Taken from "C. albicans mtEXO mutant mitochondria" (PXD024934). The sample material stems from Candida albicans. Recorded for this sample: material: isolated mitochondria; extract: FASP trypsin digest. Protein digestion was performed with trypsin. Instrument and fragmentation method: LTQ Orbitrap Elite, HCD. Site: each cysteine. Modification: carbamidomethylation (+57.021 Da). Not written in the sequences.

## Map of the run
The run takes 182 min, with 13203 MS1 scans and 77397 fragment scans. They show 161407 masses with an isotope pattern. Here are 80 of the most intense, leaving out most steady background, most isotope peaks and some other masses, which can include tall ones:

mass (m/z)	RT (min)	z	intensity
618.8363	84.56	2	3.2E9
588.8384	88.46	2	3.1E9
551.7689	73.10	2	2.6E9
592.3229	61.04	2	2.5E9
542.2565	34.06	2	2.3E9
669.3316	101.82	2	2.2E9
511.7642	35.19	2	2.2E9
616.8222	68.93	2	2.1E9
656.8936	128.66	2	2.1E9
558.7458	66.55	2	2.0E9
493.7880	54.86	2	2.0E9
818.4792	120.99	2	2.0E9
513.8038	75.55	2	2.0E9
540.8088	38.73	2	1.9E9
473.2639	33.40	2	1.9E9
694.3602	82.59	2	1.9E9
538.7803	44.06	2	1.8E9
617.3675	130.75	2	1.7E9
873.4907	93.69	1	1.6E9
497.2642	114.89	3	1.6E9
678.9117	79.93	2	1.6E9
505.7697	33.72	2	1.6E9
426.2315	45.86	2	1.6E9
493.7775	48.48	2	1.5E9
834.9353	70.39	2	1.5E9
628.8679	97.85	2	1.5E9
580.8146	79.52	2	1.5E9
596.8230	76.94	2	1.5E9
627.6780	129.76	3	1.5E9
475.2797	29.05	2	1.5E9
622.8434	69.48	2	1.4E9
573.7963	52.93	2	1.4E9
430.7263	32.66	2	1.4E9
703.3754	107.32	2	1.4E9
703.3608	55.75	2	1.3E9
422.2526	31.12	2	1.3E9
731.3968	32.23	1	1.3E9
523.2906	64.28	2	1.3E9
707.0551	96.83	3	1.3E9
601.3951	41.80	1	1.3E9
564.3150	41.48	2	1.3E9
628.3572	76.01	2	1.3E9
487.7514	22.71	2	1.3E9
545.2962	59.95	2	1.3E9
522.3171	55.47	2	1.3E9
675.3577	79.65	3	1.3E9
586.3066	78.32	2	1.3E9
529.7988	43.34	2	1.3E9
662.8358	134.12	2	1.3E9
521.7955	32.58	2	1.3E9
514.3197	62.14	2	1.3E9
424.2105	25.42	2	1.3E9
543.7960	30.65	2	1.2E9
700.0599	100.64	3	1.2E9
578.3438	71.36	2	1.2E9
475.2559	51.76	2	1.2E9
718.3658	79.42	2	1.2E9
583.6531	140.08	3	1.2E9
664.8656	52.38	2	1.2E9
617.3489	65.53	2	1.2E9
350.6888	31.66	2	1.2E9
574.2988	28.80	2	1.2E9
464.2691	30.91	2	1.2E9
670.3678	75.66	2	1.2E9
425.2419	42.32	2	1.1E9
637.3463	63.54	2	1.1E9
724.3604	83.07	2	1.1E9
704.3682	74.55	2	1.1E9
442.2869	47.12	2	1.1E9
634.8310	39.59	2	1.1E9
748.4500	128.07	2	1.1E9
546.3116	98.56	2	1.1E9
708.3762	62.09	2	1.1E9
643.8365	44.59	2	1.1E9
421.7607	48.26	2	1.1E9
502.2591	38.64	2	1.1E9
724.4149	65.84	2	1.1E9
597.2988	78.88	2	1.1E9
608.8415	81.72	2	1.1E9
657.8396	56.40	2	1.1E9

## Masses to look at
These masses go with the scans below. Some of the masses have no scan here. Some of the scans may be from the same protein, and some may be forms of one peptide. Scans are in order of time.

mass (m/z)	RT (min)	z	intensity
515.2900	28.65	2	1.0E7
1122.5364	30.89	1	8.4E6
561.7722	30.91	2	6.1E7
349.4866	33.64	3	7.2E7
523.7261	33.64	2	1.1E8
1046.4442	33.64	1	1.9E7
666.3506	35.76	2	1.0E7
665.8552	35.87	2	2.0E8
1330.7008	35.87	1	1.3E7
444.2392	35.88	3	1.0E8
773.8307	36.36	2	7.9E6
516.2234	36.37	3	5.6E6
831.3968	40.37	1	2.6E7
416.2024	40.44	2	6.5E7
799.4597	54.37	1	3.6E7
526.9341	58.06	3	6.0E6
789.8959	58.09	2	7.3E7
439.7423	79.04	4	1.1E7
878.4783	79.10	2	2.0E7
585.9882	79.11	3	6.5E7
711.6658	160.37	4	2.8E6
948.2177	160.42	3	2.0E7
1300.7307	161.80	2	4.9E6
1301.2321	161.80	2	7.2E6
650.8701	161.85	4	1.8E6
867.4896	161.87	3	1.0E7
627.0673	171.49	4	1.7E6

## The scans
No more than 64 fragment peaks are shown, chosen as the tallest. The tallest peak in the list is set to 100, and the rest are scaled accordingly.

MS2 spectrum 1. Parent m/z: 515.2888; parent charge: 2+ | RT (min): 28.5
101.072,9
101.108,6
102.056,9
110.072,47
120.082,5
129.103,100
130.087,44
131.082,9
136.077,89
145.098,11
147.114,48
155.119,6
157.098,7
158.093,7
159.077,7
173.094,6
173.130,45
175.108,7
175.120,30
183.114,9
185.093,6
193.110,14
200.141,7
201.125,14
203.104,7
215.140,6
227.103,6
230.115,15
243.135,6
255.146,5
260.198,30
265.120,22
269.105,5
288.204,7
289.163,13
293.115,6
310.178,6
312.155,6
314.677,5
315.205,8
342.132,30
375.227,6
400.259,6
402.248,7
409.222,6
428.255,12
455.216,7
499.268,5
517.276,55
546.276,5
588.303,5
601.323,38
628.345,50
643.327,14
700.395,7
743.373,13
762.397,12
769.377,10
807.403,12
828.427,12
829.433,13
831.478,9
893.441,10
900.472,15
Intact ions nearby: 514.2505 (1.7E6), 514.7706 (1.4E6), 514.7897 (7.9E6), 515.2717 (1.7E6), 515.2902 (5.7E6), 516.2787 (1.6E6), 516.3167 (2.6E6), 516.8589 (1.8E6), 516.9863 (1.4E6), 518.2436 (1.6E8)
Candidate peptides:
  KAEVPEDLK via the M+1 peak - 99%
Protein: Elongation factor G, mitochondrial (MEF1, Q5AL45)
Peak identities: [(129.103, "y1-18"), (147.114, "y1"), (130.087, "y1-17"), (601.323, "y5"), (342.132, "int. PED"), (260.198, "y2"), (900.472, "y8"), (829.433, "y7"), (428.255, "b4"), (769.377, "b7"), (183.114, "b2-17"), (102.056, "E immonium"), (455.216, "int. EVPE"), (700.395, "y6"), (200.141, "b2"), (312.155, "b3-17"), (375.227, "y3"), (101.108, "a1"), (400.259, "a4")]

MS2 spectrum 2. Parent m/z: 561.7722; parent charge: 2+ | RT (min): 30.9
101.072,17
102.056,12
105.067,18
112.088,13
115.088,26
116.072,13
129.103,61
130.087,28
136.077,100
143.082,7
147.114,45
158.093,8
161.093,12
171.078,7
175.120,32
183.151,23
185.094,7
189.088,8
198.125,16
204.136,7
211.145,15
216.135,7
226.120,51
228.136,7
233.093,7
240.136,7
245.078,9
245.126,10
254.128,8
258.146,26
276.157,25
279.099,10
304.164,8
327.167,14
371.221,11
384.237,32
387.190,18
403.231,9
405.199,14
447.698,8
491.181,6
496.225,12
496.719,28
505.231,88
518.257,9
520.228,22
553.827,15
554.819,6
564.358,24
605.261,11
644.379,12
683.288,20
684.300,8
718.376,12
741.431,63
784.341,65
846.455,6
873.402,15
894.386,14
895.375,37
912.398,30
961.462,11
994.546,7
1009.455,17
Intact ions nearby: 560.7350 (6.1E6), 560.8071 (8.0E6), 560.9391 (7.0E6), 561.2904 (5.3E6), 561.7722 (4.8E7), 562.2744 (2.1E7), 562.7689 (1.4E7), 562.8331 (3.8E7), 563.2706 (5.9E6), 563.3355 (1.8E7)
Candidate peptides:
  LPQTYDEEK - 99%
Protein: Elongation factor G, mitochondrial (MEF1, Q5AL45)
Peak identities: [(136.077, "Y immonium"), (505.231, "y8(2+)"), (784.341, "y6"), (129.103, "y1-18"), (226.120, "int. PQ"), (147.114, "y1"), (895.375, "y7-17"), (912.398, "y7"), (496.719, "y8-17(2+)"), (130.087, "y1-17"), (258.146, "y2-18"), (276.157, "y2"), (183.151, "a2"), (520.228, "y4"), (683.288, "y5"), (387.190, "y3-18"), (1009.455, "y8"), (101.072, "Q immonium"), (198.125, "int. PQ-28"), (211.145, "b2"), (327.167, "int. PQT"), (894.386, "y7-18"), (405.199, "y3"), (496.225, "y8-18(2+)"), (102.056, "E immonium"), (605.261, "int. PQTYD"), (279.099, "int. YD"), (245.078, "int. DE"), (447.698, "y7-18(2+)")]

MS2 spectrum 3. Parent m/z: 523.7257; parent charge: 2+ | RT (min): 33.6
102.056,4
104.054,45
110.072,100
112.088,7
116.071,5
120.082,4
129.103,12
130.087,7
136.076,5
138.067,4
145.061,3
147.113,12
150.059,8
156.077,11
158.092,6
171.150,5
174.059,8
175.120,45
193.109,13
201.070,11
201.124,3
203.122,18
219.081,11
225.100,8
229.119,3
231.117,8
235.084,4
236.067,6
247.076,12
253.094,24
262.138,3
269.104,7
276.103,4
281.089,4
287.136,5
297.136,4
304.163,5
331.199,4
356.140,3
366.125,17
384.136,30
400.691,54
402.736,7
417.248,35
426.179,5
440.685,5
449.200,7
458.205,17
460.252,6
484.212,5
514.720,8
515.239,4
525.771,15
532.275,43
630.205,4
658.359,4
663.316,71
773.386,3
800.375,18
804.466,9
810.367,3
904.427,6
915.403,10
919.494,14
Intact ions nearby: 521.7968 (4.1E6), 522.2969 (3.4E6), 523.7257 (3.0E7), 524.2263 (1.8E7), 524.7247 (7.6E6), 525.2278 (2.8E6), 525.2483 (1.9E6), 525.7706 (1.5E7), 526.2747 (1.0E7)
Candidate peptides:
  MDHMDLER - 99%
Protein: Elongation factor G, mitochondrial (MEF1, Q5AL45)
Peak identities: [(110.072, "H immonium"), (663.316, "y5"), (400.691, "y6(2+)"), (175.120, "y1"), (104.054, "M immonium"), (532.275, "y4"), (417.248, "y3"), (384.136, "b3"), (253.094, "int. DH"), (800.375, "y6"), (366.125, "b3-18"), (458.205, "y7(2+)"), (247.076, "b2"), (219.081, "a2"), (915.403, "y7"), (514.720, "precursor-18(2+)"), (225.100, "int. DH-28"), (449.200, "y7-18(2+)"), (112.088, "R-17 immonium"), (158.092, "y1-17"), (304.163, "y2"), (287.136, "y2-17"), (102.056, "E immonium"), (630.205, "b5"), (201.124, "int. DL-28"), (229.119, "int. DL"), (356.140, "a3")]

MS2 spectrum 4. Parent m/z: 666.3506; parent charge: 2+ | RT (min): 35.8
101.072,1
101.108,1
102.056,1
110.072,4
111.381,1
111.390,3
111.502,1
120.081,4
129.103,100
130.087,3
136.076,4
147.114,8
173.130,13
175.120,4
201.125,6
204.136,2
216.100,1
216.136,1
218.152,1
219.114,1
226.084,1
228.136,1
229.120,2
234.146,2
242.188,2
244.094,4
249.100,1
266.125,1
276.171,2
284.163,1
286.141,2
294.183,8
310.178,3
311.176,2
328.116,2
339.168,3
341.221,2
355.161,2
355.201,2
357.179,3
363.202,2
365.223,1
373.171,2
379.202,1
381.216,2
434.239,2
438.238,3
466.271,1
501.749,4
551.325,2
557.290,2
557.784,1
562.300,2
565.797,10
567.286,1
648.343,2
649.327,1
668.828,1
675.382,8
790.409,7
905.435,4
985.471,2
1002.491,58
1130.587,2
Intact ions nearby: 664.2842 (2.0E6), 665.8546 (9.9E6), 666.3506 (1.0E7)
Candidate peptides:
  SLKPDDLQASTR via the M+1 peak - 90%
Protein: Elongation factor G, mitochondrial (MEF1, Q5AL45)
Peak identities: [(1002.491, "y9"), (173.130, "a2"), (565.797, "y10(2+)"), (675.382, "y6"), (790.409, "y7"), (201.125, "b2"), (175.120, "y1"), (501.749, "y9(2+)"), (905.435, "y8"), (357.179, "int. DLQ"), (328.116, "int. PDD"), (276.171, "y2"), (1130.587, "y10"), (434.239, "y4"), (562.300, "y5"), (985.471, "y9-17"), (363.202, "y3"), (101.108, "K immonium"), (101.072, "Q immonium")]

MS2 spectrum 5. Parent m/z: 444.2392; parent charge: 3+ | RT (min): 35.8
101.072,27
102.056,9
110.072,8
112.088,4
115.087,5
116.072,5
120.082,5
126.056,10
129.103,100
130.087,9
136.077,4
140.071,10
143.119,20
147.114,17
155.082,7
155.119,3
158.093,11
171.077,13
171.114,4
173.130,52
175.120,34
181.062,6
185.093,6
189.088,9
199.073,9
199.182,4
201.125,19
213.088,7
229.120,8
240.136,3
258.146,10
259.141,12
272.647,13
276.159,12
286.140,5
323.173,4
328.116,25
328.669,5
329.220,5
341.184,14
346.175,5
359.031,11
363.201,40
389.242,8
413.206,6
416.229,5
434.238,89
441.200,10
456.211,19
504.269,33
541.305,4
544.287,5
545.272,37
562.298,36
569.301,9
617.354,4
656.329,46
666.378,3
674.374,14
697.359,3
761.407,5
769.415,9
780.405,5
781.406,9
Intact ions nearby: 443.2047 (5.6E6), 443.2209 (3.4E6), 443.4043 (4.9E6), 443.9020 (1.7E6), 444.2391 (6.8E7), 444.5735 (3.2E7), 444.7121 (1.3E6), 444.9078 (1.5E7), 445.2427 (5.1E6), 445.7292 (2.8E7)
Candidate peptides:
  SLKPDDLQASTR - 99%
Protein: Elongation factor G, mitochondrial (MEF1, Q5AL45)
Peak identities: [(434.238, "y4"), (173.130, "a2"), (656.329, "b6"), (363.201, "y3"), (545.272, "y5-17"), (562.298, "y5"), (175.120, "y1"), (101.072, "Q immonium"), (328.116, "int. PDD"), (456.211, "int. KPDD"), (201.125, "b2"), (341.184, "int. KPD"), (171.077, "int. ST-18"), (272.647, "y5-18(2+)"), (259.141, "y2-17"), (158.093, "y1-17"), (441.200, "int. PDDL"), (189.088, "int. ST"), (769.415, "b7"), (229.120, "int. DL"), (213.088, "int. PD"), (185.093, "int. PD-28"), (346.175, "y3-17"), (329.220, "b3"), (416.229, "y4-18"), (544.287, "y5-18"), (328.669, "b6(2+)"), (112.088, "R-17 immonium"), (541.305, "b5")]

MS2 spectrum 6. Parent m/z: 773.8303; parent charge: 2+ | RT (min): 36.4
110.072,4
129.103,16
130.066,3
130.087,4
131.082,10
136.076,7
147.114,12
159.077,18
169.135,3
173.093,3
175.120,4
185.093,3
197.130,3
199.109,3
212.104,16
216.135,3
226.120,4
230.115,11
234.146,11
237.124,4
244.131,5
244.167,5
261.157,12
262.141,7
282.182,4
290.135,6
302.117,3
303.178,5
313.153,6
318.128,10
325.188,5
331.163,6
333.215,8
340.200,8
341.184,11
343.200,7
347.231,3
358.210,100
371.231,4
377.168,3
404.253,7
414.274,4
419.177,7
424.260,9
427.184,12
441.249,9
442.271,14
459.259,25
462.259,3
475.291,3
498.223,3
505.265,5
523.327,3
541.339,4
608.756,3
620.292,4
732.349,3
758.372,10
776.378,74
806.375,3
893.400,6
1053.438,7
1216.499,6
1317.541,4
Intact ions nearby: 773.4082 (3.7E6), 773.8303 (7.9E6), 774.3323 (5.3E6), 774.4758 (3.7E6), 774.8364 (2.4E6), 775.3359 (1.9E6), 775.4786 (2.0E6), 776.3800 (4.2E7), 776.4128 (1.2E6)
Candidate peptides:
  SAATYCSWDKDDK - 99%
Protein: Elongation factor G, mitochondrial (MEF1, Q5AL45)
Peak identities: [(159.077, "b2"), (129.103, "y1-18"), (212.104, "b3-18"), (147.114, "y1"), (230.115, "b3"), (131.082, "a2"), (1053.438, "y8"), (262.141, "y2"), (136.076, "Y immonium"), (1216.499, "y9"), (331.163, "b4"), (313.153, "b4-18"), (893.400, "y7"), (244.131, "y2-18"), (505.265, "y4"), (130.087, "y1-17"), (620.292, "y5"), (1317.541, "y10"), (377.168, "y3"), (806.375, "y6"), (608.756, "y9(2+)")]

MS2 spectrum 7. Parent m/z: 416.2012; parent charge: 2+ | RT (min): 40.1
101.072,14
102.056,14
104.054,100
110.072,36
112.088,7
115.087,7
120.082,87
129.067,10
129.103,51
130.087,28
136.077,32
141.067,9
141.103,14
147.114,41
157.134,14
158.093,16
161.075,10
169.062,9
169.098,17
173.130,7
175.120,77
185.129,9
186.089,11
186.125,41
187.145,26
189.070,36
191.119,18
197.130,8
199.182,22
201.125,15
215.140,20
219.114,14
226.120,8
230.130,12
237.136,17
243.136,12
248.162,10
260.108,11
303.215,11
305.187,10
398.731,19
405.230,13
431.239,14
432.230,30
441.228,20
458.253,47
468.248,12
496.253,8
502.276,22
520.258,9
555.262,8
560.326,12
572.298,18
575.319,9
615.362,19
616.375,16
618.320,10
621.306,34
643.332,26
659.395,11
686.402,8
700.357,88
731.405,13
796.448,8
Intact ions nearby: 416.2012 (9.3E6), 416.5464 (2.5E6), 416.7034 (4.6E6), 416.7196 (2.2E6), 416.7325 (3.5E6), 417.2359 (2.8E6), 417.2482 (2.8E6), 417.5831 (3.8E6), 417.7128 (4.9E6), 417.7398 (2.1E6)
Candidate peptides:
  MGANPWR - 99%
Protein: Elongation factor G, mitochondrial (MEF1, Q5AL45)
Peak identities: [(104.054, "M immonium"), (700.357, "y6"), (175.120, "y1"), (458.253, "y3"), (189.070, "b2"), (643.332, "y5"), (441.228, "y3-17"), (572.298, "y4"), (158.093, "y1-17"), (260.108, "b3"), (161.075, "a2"), (112.088, "R-17 immonium")]

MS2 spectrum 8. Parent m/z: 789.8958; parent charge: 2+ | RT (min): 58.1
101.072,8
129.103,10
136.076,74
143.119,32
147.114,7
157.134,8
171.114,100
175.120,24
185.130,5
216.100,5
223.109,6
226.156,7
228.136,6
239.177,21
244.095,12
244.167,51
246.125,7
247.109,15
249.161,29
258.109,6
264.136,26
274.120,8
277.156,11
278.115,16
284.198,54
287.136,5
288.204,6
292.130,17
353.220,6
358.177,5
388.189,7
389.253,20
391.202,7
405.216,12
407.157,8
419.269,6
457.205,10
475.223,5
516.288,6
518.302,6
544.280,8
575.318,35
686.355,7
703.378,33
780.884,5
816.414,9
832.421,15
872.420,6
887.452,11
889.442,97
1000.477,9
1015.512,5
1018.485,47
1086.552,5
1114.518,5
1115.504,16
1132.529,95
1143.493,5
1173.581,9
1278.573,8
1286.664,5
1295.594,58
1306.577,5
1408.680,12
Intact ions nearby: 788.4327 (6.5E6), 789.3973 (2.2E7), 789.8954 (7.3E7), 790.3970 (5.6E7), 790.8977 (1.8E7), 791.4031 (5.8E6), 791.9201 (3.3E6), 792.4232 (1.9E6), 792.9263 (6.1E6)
Candidate peptides:
  VALYNEGEQGETIR - 99%
Protein: Elongation factor G, mitochondrial (MEF1, Q5AL45)
Peak identities: [(171.114, "b2"), (889.442, "y8"), (1132.529, "y10"), (136.076, "Y immonium"), (1295.594, "y11"), (284.198, "b3"), (1018.485, "y9"), (575.318, "y5"), (703.378, "y6"), (143.119, "a2"), (249.161, "int. LY-28"), (175.120, "y1"), (389.253, "y3"), (278.115, "int. YN"), (1115.504, "y10-17"), (832.421, "y7"), (1408.680, "y12"), (244.095, "int. NE"), (277.156, "int. LY"), (1000.477, "y9-18"), (1278.573, "y11-17"), (101.072, "Q immonium"), (407.157, "int. YNE"), (157.134, "int. AL-28"), (544.280, "b5-17"), (686.355, "y6-17"), (391.202, "int. LYN"), (258.109, "int. EQ"), (288.204, "y2"), (872.420, "y8-17"), (185.130, "int. AL"), (216.100, "int. NE-28"), (1114.518, "y10-18"), (780.884, "precursor-18(2+)")]
Likely also present: QYLSAQASAVEADPK, charge 2, m/z 789.40; its peaks: y1 147.114, y2 244.167, b2 292.130, b3 405.216, y8 816.414, y9 887.452, y10 1015.512, y11 1086.552, y12 1173.581, y13 1286.664

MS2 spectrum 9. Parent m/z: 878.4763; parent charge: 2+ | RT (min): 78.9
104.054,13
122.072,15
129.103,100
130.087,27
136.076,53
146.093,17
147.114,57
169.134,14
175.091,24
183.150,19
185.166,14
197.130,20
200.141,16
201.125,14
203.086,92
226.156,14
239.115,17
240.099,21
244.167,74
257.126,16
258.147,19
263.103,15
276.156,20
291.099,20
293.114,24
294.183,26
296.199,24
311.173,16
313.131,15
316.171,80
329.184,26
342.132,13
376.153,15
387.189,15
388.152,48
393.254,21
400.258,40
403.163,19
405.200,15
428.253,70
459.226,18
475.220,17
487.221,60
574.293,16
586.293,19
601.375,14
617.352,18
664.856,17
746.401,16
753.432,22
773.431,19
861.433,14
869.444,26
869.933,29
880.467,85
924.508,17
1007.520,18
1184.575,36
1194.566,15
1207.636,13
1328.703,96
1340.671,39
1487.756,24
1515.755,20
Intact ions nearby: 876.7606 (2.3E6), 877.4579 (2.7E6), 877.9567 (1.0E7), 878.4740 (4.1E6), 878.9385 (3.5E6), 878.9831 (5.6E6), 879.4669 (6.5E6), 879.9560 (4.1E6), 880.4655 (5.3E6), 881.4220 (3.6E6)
Candidate peptides:
  KAEVPEDLKELVEEK - 99%
Protein: Elongation factor G, mitochondrial (MEF1, Q5AL45)
Peak identities: [(129.103, "y1-18"), (1328.703, "y11"), (428.253, "b4"), (147.114, "y1"), (400.258, "a4"), (130.087, "y1-17"), (329.184, "b3"), (276.156, "y2"), (258.147, "y2-18"), (617.352, "y5"), (664.856, "y11(2+)"), (200.141, "b2"), (746.401, "y6"), (311.173, "b3-18"), (387.189, "y3-18"), (405.200, "y3"), (342.132, "int. PED")]
Likely also present: MALVGVGCVDHQELVK, charge 2, m/z 877.96; its peaks: b2 203.086, b3 316.171, y6 753.432, y10 1184.575, y12 1340.671

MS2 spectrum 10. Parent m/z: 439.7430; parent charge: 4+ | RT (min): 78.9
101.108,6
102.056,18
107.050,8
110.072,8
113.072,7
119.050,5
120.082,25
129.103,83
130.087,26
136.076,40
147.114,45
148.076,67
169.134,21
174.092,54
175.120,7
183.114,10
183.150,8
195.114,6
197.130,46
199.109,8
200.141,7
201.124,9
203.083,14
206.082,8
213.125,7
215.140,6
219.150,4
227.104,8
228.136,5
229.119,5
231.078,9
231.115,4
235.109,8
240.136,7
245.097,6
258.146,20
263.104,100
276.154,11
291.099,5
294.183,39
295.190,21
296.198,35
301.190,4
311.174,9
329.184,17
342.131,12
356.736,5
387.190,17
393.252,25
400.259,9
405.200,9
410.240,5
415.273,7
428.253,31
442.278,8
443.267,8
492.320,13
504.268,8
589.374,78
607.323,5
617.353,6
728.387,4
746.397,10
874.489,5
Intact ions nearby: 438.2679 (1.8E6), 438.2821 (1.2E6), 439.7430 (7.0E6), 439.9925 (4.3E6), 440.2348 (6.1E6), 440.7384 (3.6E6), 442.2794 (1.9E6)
Same neutral mass as scan 9, in a different charge state and at about the same time. Recurring here: scan 9's b2, b3, b4, y1, y2, y3, y5 and y6.
Candidate peptides:
  KAEVPEDLKELVEEK - 99%
Protein: Elongation factor G, mitochondrial (MEF1, Q5AL45)
Peak identities: [(129.103, "y1-18"), (147.114, "y1"), (428.253, "b4"), (130.087, "y1-17"), (258.146, "y2-18"), (102.056, "E immonium"), (387.190, "y3-18"), (329.184, "b3"), (342.131, "int. PED"), (276.154, "y2"), (746.397, "y6"), (183.114, "b2-17"), (311.174, "b3-18"), (400.259, "a4"), (405.200, "y3"), (504.268, "y4"), (200.141, "b2"), (617.353, "y5"), (101.108, "a1"), (874.489, "y7"), (607.323, "y10-18(2+)"), (410.240, "b4-18"), (728.387, "y6-18"), (301.190, "a3")]

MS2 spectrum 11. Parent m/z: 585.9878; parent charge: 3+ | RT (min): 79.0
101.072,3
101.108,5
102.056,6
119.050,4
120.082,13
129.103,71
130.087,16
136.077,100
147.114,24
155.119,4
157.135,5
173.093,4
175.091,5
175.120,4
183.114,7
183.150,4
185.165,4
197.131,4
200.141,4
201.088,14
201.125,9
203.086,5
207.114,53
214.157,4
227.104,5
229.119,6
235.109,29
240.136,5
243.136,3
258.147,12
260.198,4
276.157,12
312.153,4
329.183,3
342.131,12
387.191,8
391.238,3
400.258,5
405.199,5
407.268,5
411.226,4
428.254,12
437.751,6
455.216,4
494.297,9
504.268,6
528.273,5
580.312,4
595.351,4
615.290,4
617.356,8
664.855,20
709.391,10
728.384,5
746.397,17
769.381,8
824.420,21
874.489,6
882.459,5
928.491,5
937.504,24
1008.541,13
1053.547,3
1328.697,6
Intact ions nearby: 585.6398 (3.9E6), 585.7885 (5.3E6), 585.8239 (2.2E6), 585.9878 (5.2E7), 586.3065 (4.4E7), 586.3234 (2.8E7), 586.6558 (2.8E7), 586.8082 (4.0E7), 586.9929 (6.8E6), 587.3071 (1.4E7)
Same neutral mass as scan 10, in a different charge state and at about the same time. Shared peaks include that scan's b4, y1, y2, y3, y4, y5, y6 and y7.
Candidate peptides:
  KAEVPEDLKELVEEK - 99%
Protein: Elongation factor G, mitochondrial (MEF1, Q5AL45)
Peak identities: [(129.103, "y1-18"), (147.114, "y1"), (664.855, "y11(2+)"), (746.397, "y6"), (130.087, "y1-17"), (342.131, "int. PED"), (276.157, "y2"), (258.147, "y2-18"), (428.254, "b4"), (494.297, "y8(2+)"), (769.381, "b7"), (617.356, "y5"), (387.191, "y3-18"), (183.114, "b2-17"), (102.056, "E immonium"), (437.751, "y7(2+)"), (1328.697, "y11"), (874.489, "y7"), (504.268, "y4"), (728.384, "y6-18"), (405.199, "y3"), (882.459, "b8"), (400.258, "a4"), (101.108, "a1"), (411.226, "b4-17"), (455.216, "int. EVPE"), (200.141, "b2"), (312.153, "b3-17"), (580.312, "precursor-17(3+)"), (329.183, "b3")]
Likely also present: YALDNTSFIK, charge 2, m/z 586.30; its peaks: b2 235.109, y2 260.198, y3 407.268, y5 595.351, y6 709.391, y7 824.420, y8 937.504, y9 1008.541

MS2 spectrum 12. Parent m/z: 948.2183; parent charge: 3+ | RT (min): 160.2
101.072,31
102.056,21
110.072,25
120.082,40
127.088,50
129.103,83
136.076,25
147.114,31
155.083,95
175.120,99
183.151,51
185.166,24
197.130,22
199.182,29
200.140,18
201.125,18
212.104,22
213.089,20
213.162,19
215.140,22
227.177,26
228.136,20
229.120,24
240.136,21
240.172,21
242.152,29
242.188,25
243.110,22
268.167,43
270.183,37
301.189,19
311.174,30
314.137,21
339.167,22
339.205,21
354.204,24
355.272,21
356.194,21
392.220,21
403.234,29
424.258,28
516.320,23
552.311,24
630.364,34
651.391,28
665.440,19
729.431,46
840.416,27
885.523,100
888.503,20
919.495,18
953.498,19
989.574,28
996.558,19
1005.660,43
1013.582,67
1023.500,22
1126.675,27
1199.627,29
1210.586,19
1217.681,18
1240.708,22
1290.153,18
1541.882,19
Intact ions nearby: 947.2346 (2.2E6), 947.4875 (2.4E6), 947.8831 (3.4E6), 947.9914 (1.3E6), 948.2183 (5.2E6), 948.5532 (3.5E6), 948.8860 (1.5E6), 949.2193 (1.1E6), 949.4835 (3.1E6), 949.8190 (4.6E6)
Candidate peptides:
  LKIPAAAIQVPIGAEENLQGVVNIIDR via the M+1 peak - 98%
Protein: Elongation factor G, mitochondrial (MEF1, Q5AL45)
Peak identities: [(885.523, "y8"), (175.120, "y1"), (1013.582, "y9"), (729.431, "y6"), (1005.660, "b10"), (268.167, "int. PIG"), (630.364, "y5"), (101.072, "Q immonium"), (311.174, "int. PAAA"), (242.152, "int. IGA"), (403.234, "y3"), (424.258, "int. PAAAI"), (1126.675, "y10"), (242.188, "b2"), (516.320, "y4"), (1240.708, "y11"), (356.194, "int. NLQ"), (240.136, "int. PAA"), (339.205, "int. PIGA"), (102.056, "E immonium"), (355.272, "b3"), (665.440, "b7"), (996.558, "y9-17")]

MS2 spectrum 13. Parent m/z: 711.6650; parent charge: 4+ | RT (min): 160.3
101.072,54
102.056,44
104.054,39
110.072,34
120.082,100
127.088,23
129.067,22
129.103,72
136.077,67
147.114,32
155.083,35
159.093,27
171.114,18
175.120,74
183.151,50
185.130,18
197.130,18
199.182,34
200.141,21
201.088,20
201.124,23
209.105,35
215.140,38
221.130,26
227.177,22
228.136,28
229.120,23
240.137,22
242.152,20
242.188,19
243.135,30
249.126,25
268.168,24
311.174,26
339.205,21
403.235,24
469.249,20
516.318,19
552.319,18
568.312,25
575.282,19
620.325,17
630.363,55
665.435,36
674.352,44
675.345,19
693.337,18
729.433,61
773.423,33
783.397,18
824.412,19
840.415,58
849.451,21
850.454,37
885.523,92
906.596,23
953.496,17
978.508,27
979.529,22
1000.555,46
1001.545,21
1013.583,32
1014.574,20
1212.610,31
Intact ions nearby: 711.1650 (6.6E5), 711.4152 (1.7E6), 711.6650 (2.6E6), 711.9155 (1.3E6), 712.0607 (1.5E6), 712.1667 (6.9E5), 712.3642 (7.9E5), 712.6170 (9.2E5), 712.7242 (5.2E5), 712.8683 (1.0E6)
Candidate peptides:
  LKIPAAAIQVPIGAEENLQGVVNIIDR via the M+2 peak - 85%
Protein: Elongation factor G, mitochondrial (MEF1, Q5AL45)
Peak identities: [(885.523, "y8"), (175.120, "y1"), (729.433, "y6"), (630.363, "y5"), (101.072, "Q immonium"), (102.056, "E immonium"), (665.435, "b7"), (1013.583, "y9"), (403.235, "y3"), (906.596, "b9"), (242.188, "b2"), (516.318, "y4")]

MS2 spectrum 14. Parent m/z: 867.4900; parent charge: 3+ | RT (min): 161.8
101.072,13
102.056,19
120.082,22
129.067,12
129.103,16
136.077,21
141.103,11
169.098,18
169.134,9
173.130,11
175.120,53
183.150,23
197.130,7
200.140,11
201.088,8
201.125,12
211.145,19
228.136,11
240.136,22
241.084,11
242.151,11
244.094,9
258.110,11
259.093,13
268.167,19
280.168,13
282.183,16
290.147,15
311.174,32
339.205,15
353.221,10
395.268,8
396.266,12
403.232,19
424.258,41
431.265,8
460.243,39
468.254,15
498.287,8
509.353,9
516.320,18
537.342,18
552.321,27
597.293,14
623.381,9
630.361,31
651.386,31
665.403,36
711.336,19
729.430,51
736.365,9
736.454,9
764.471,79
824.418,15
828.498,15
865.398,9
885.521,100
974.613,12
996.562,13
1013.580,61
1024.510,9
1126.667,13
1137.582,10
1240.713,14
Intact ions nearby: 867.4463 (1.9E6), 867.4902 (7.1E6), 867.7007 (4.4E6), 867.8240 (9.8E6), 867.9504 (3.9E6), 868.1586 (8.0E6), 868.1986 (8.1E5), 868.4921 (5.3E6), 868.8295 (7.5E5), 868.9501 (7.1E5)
Candidate peptides:
  IPAAAIQVPIGAEENLQGVVNIIDR - 99%
Protein: Elongation factor G, mitochondrial (MEF1, Q5AL45)
Peak identities: [(885.521, "y8"), (764.471, "b8"), (1013.580, "y9"), (175.120, "y1"), (729.430, "y6"), (424.258, "b5"), (665.403, "b7"), (311.174, "int. PAAA"), (630.361, "y5"), (552.321, "int. PAAAIQ"), (183.150, "a2"), (240.136, "int. PAA"), (403.232, "y3"), (211.145, "b2"), (268.167, "int. PIG"), (102.056, "E immonium"), (516.320, "y4"), (169.098, "int. PA"), (537.342, "b6"), (282.183, "b3"), (828.498, "y7"), (339.205, "int. PIGA"), (290.147, "y2"), (1240.713, "y11"), (597.293, "int. PIGAEE"), (996.562, "y9-17"), (259.093, "int. EE"), (101.072, "Q immonium"), (1126.667, "y10"), (129.067, "int. GA"), (974.613, "b10"), (228.136, "int. QV"), (200.140, "int. QV-28"), (241.084, "int. EE-18"), (258.110, "int. GAE"), (141.103, "int. PA-28"), (242.151, "int. IQ"), (353.221, "b4"), (244.094, "int. EN"), (169.134, "int. VP-28"), (498.287, "y9-18(2+)"), (201.088, "int. AE"), (197.130, "int. VP")]

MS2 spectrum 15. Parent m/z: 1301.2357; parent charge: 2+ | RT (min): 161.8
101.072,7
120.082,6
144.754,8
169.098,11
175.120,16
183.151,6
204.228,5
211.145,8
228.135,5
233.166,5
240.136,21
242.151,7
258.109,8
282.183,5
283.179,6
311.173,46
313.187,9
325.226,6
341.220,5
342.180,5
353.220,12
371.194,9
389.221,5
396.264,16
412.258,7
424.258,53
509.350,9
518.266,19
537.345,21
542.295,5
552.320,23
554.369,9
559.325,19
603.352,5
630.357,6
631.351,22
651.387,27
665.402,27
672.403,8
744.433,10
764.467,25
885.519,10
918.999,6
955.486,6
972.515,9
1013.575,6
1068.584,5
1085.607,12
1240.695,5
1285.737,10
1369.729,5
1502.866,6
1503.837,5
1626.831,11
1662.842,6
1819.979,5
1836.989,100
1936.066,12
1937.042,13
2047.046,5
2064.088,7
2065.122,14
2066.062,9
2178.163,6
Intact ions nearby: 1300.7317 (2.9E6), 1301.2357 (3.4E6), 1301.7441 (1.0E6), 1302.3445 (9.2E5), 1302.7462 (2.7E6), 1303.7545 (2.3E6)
Candidate peptides:
  IPAAAIQVPIGAEENLQGVVNIIDR via the M+1 peak - 99%
Protein: Elongation factor G, mitochondrial (MEF1, Q5AL45)
Peak identities: [(1836.989, "y17"), (424.258, "b5"), (311.173, "int. PAAA"), (665.402, "b7"), (764.467, "b8"), (552.320, "int. PAAAIQ"), (240.136, "int. PAA"), (537.345, "b6"), (396.264, "a5"), (175.120, "y1"), (1936.066, "y18"), (353.220, "b4"), (1626.831, "y15"), (169.098, "int. PA"), (885.519, "y8"), (371.194, "int. IGAE"), (509.350, "a6"), (313.187, "int. AIQ"), (211.145, "b2"), (258.109, "int. GAE"), (242.151, "int. IQ"), (101.072, "Q immonium"), (2064.088, "y19"), (412.258, "int. AIQV"), (630.357, "y5"), (183.151, "a2"), (325.226, "a4"), (1013.575, "y9"), (918.999, "y17(2+)"), (1369.729, "y12"), (228.135, "int. QV"), (282.183, "b3"), (1240.695, "y11"), (341.220, "int. IQV"), (1819.979, "y17-17")]

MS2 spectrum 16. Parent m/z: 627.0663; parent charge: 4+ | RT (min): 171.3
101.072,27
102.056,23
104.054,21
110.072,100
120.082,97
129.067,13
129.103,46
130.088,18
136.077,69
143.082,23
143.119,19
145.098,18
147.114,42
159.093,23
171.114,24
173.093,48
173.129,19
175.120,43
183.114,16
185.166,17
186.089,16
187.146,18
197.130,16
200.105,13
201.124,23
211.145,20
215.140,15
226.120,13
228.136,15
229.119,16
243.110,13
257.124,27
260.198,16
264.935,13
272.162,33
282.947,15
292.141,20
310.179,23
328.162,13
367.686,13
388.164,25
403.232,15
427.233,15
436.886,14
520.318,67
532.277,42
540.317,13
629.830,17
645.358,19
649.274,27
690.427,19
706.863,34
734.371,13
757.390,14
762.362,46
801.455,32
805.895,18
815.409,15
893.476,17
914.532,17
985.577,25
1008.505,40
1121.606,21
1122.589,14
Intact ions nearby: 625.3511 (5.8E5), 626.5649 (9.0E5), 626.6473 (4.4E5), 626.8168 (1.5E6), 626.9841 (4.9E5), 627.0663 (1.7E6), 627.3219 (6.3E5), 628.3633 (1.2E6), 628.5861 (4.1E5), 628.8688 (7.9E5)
Candidate peptides:
  SYHFNLIDTPGHIDFTIEVER via the M+2 peak - 99%
Protein: Elongation factor G, mitochondrial (MEF1, Q5AL45)
Peak identities: [(110.072, "H immonium"), (120.082, "F immonium"), (136.077, "Y immonium"), (762.362, "b6"), (175.120, "y1"), (532.277, "y4"), (1008.505, "y8"), (706.863, "y12(2+)"), (649.274, "b5"), (388.164, "b3"), (102.056, "E immonium"), (1121.606, "y9"), (292.141, "int. PGH"), (645.358, "y5"), (805.895, "b14(2+)"), (893.476, "y7"), (629.830, "y10(2+)"), (403.232, "y3"), (757.390, "y13(2+)"), (734.371, "a6")]

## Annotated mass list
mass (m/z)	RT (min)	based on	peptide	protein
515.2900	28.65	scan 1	KAEVPEDLK via the M+1 peak	MEF1
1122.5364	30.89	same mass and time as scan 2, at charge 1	LPQTYDEEK	MEF1
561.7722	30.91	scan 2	LPQTYDEEK	MEF1
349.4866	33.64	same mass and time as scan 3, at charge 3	MDHMDLER	MEF1
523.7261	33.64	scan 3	MDHMDLER	MEF1
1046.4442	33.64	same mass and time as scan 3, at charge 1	MDHMDLER	MEF1
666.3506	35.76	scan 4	SLKPDDLQASTR via the M+1 peak	MEF1
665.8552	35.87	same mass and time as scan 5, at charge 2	SLKPDDLQASTR	MEF1
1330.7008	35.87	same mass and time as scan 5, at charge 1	SLKPDDLQASTR	MEF1
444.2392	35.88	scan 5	SLKPDDLQASTR	MEF1
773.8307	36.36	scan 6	SAATYCSWDKDDK	MEF1
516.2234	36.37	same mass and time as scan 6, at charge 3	SAATYCSWDKDDK	MEF1
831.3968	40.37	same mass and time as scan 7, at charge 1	MGANPWR	MEF1
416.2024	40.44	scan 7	MGANPWR	MEF1
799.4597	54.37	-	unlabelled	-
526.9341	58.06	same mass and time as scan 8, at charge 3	VALYNEGEQGETIR	MEF1
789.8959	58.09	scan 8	VALYNEGEQGETIR	MEF1
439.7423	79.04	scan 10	KAEVPEDLKELVEEK	MEF1
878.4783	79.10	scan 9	KAEVPEDLKELVEEK	MEF1
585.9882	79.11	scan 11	KAEVPEDLKELVEEK	MEF1
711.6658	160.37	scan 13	LKIPAAAIQVPIGAEENLQGVVNIIDR via the M+2 peak	MEF1
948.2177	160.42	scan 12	LKIPAAAIQVPIGAEENLQGVVNIIDR via the M+1 peak	MEF1
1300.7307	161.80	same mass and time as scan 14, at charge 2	IPAAAIQVPIGAEENLQGVVNIIDR	MEF1
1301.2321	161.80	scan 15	IPAAAIQVPIGAEENLQGVVNIIDR via the M+1 peak	MEF1
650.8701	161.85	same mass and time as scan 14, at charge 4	IPAAAIQVPIGAEENLQGVVNIIDR	MEF1
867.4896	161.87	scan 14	IPAAAIQVPIGAEENLQGVVNIIDR	MEF1
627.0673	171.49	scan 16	SYHFNLIDTPGHIDFTIEVER via the M+2 peak	MEF1

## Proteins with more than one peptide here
- Scans 1, 2, 3, 4, 5, 6, 7, 8, 9, 10, 11, 12, 13, 14, 15 and 16: 11 peptides of Elongation factor G, mitochondrial (MEF1, Q5AL45). These scans cover residues 39-47, 56-67, 111-118, 126-159, 205-211 and 220-275 of its 761 residues.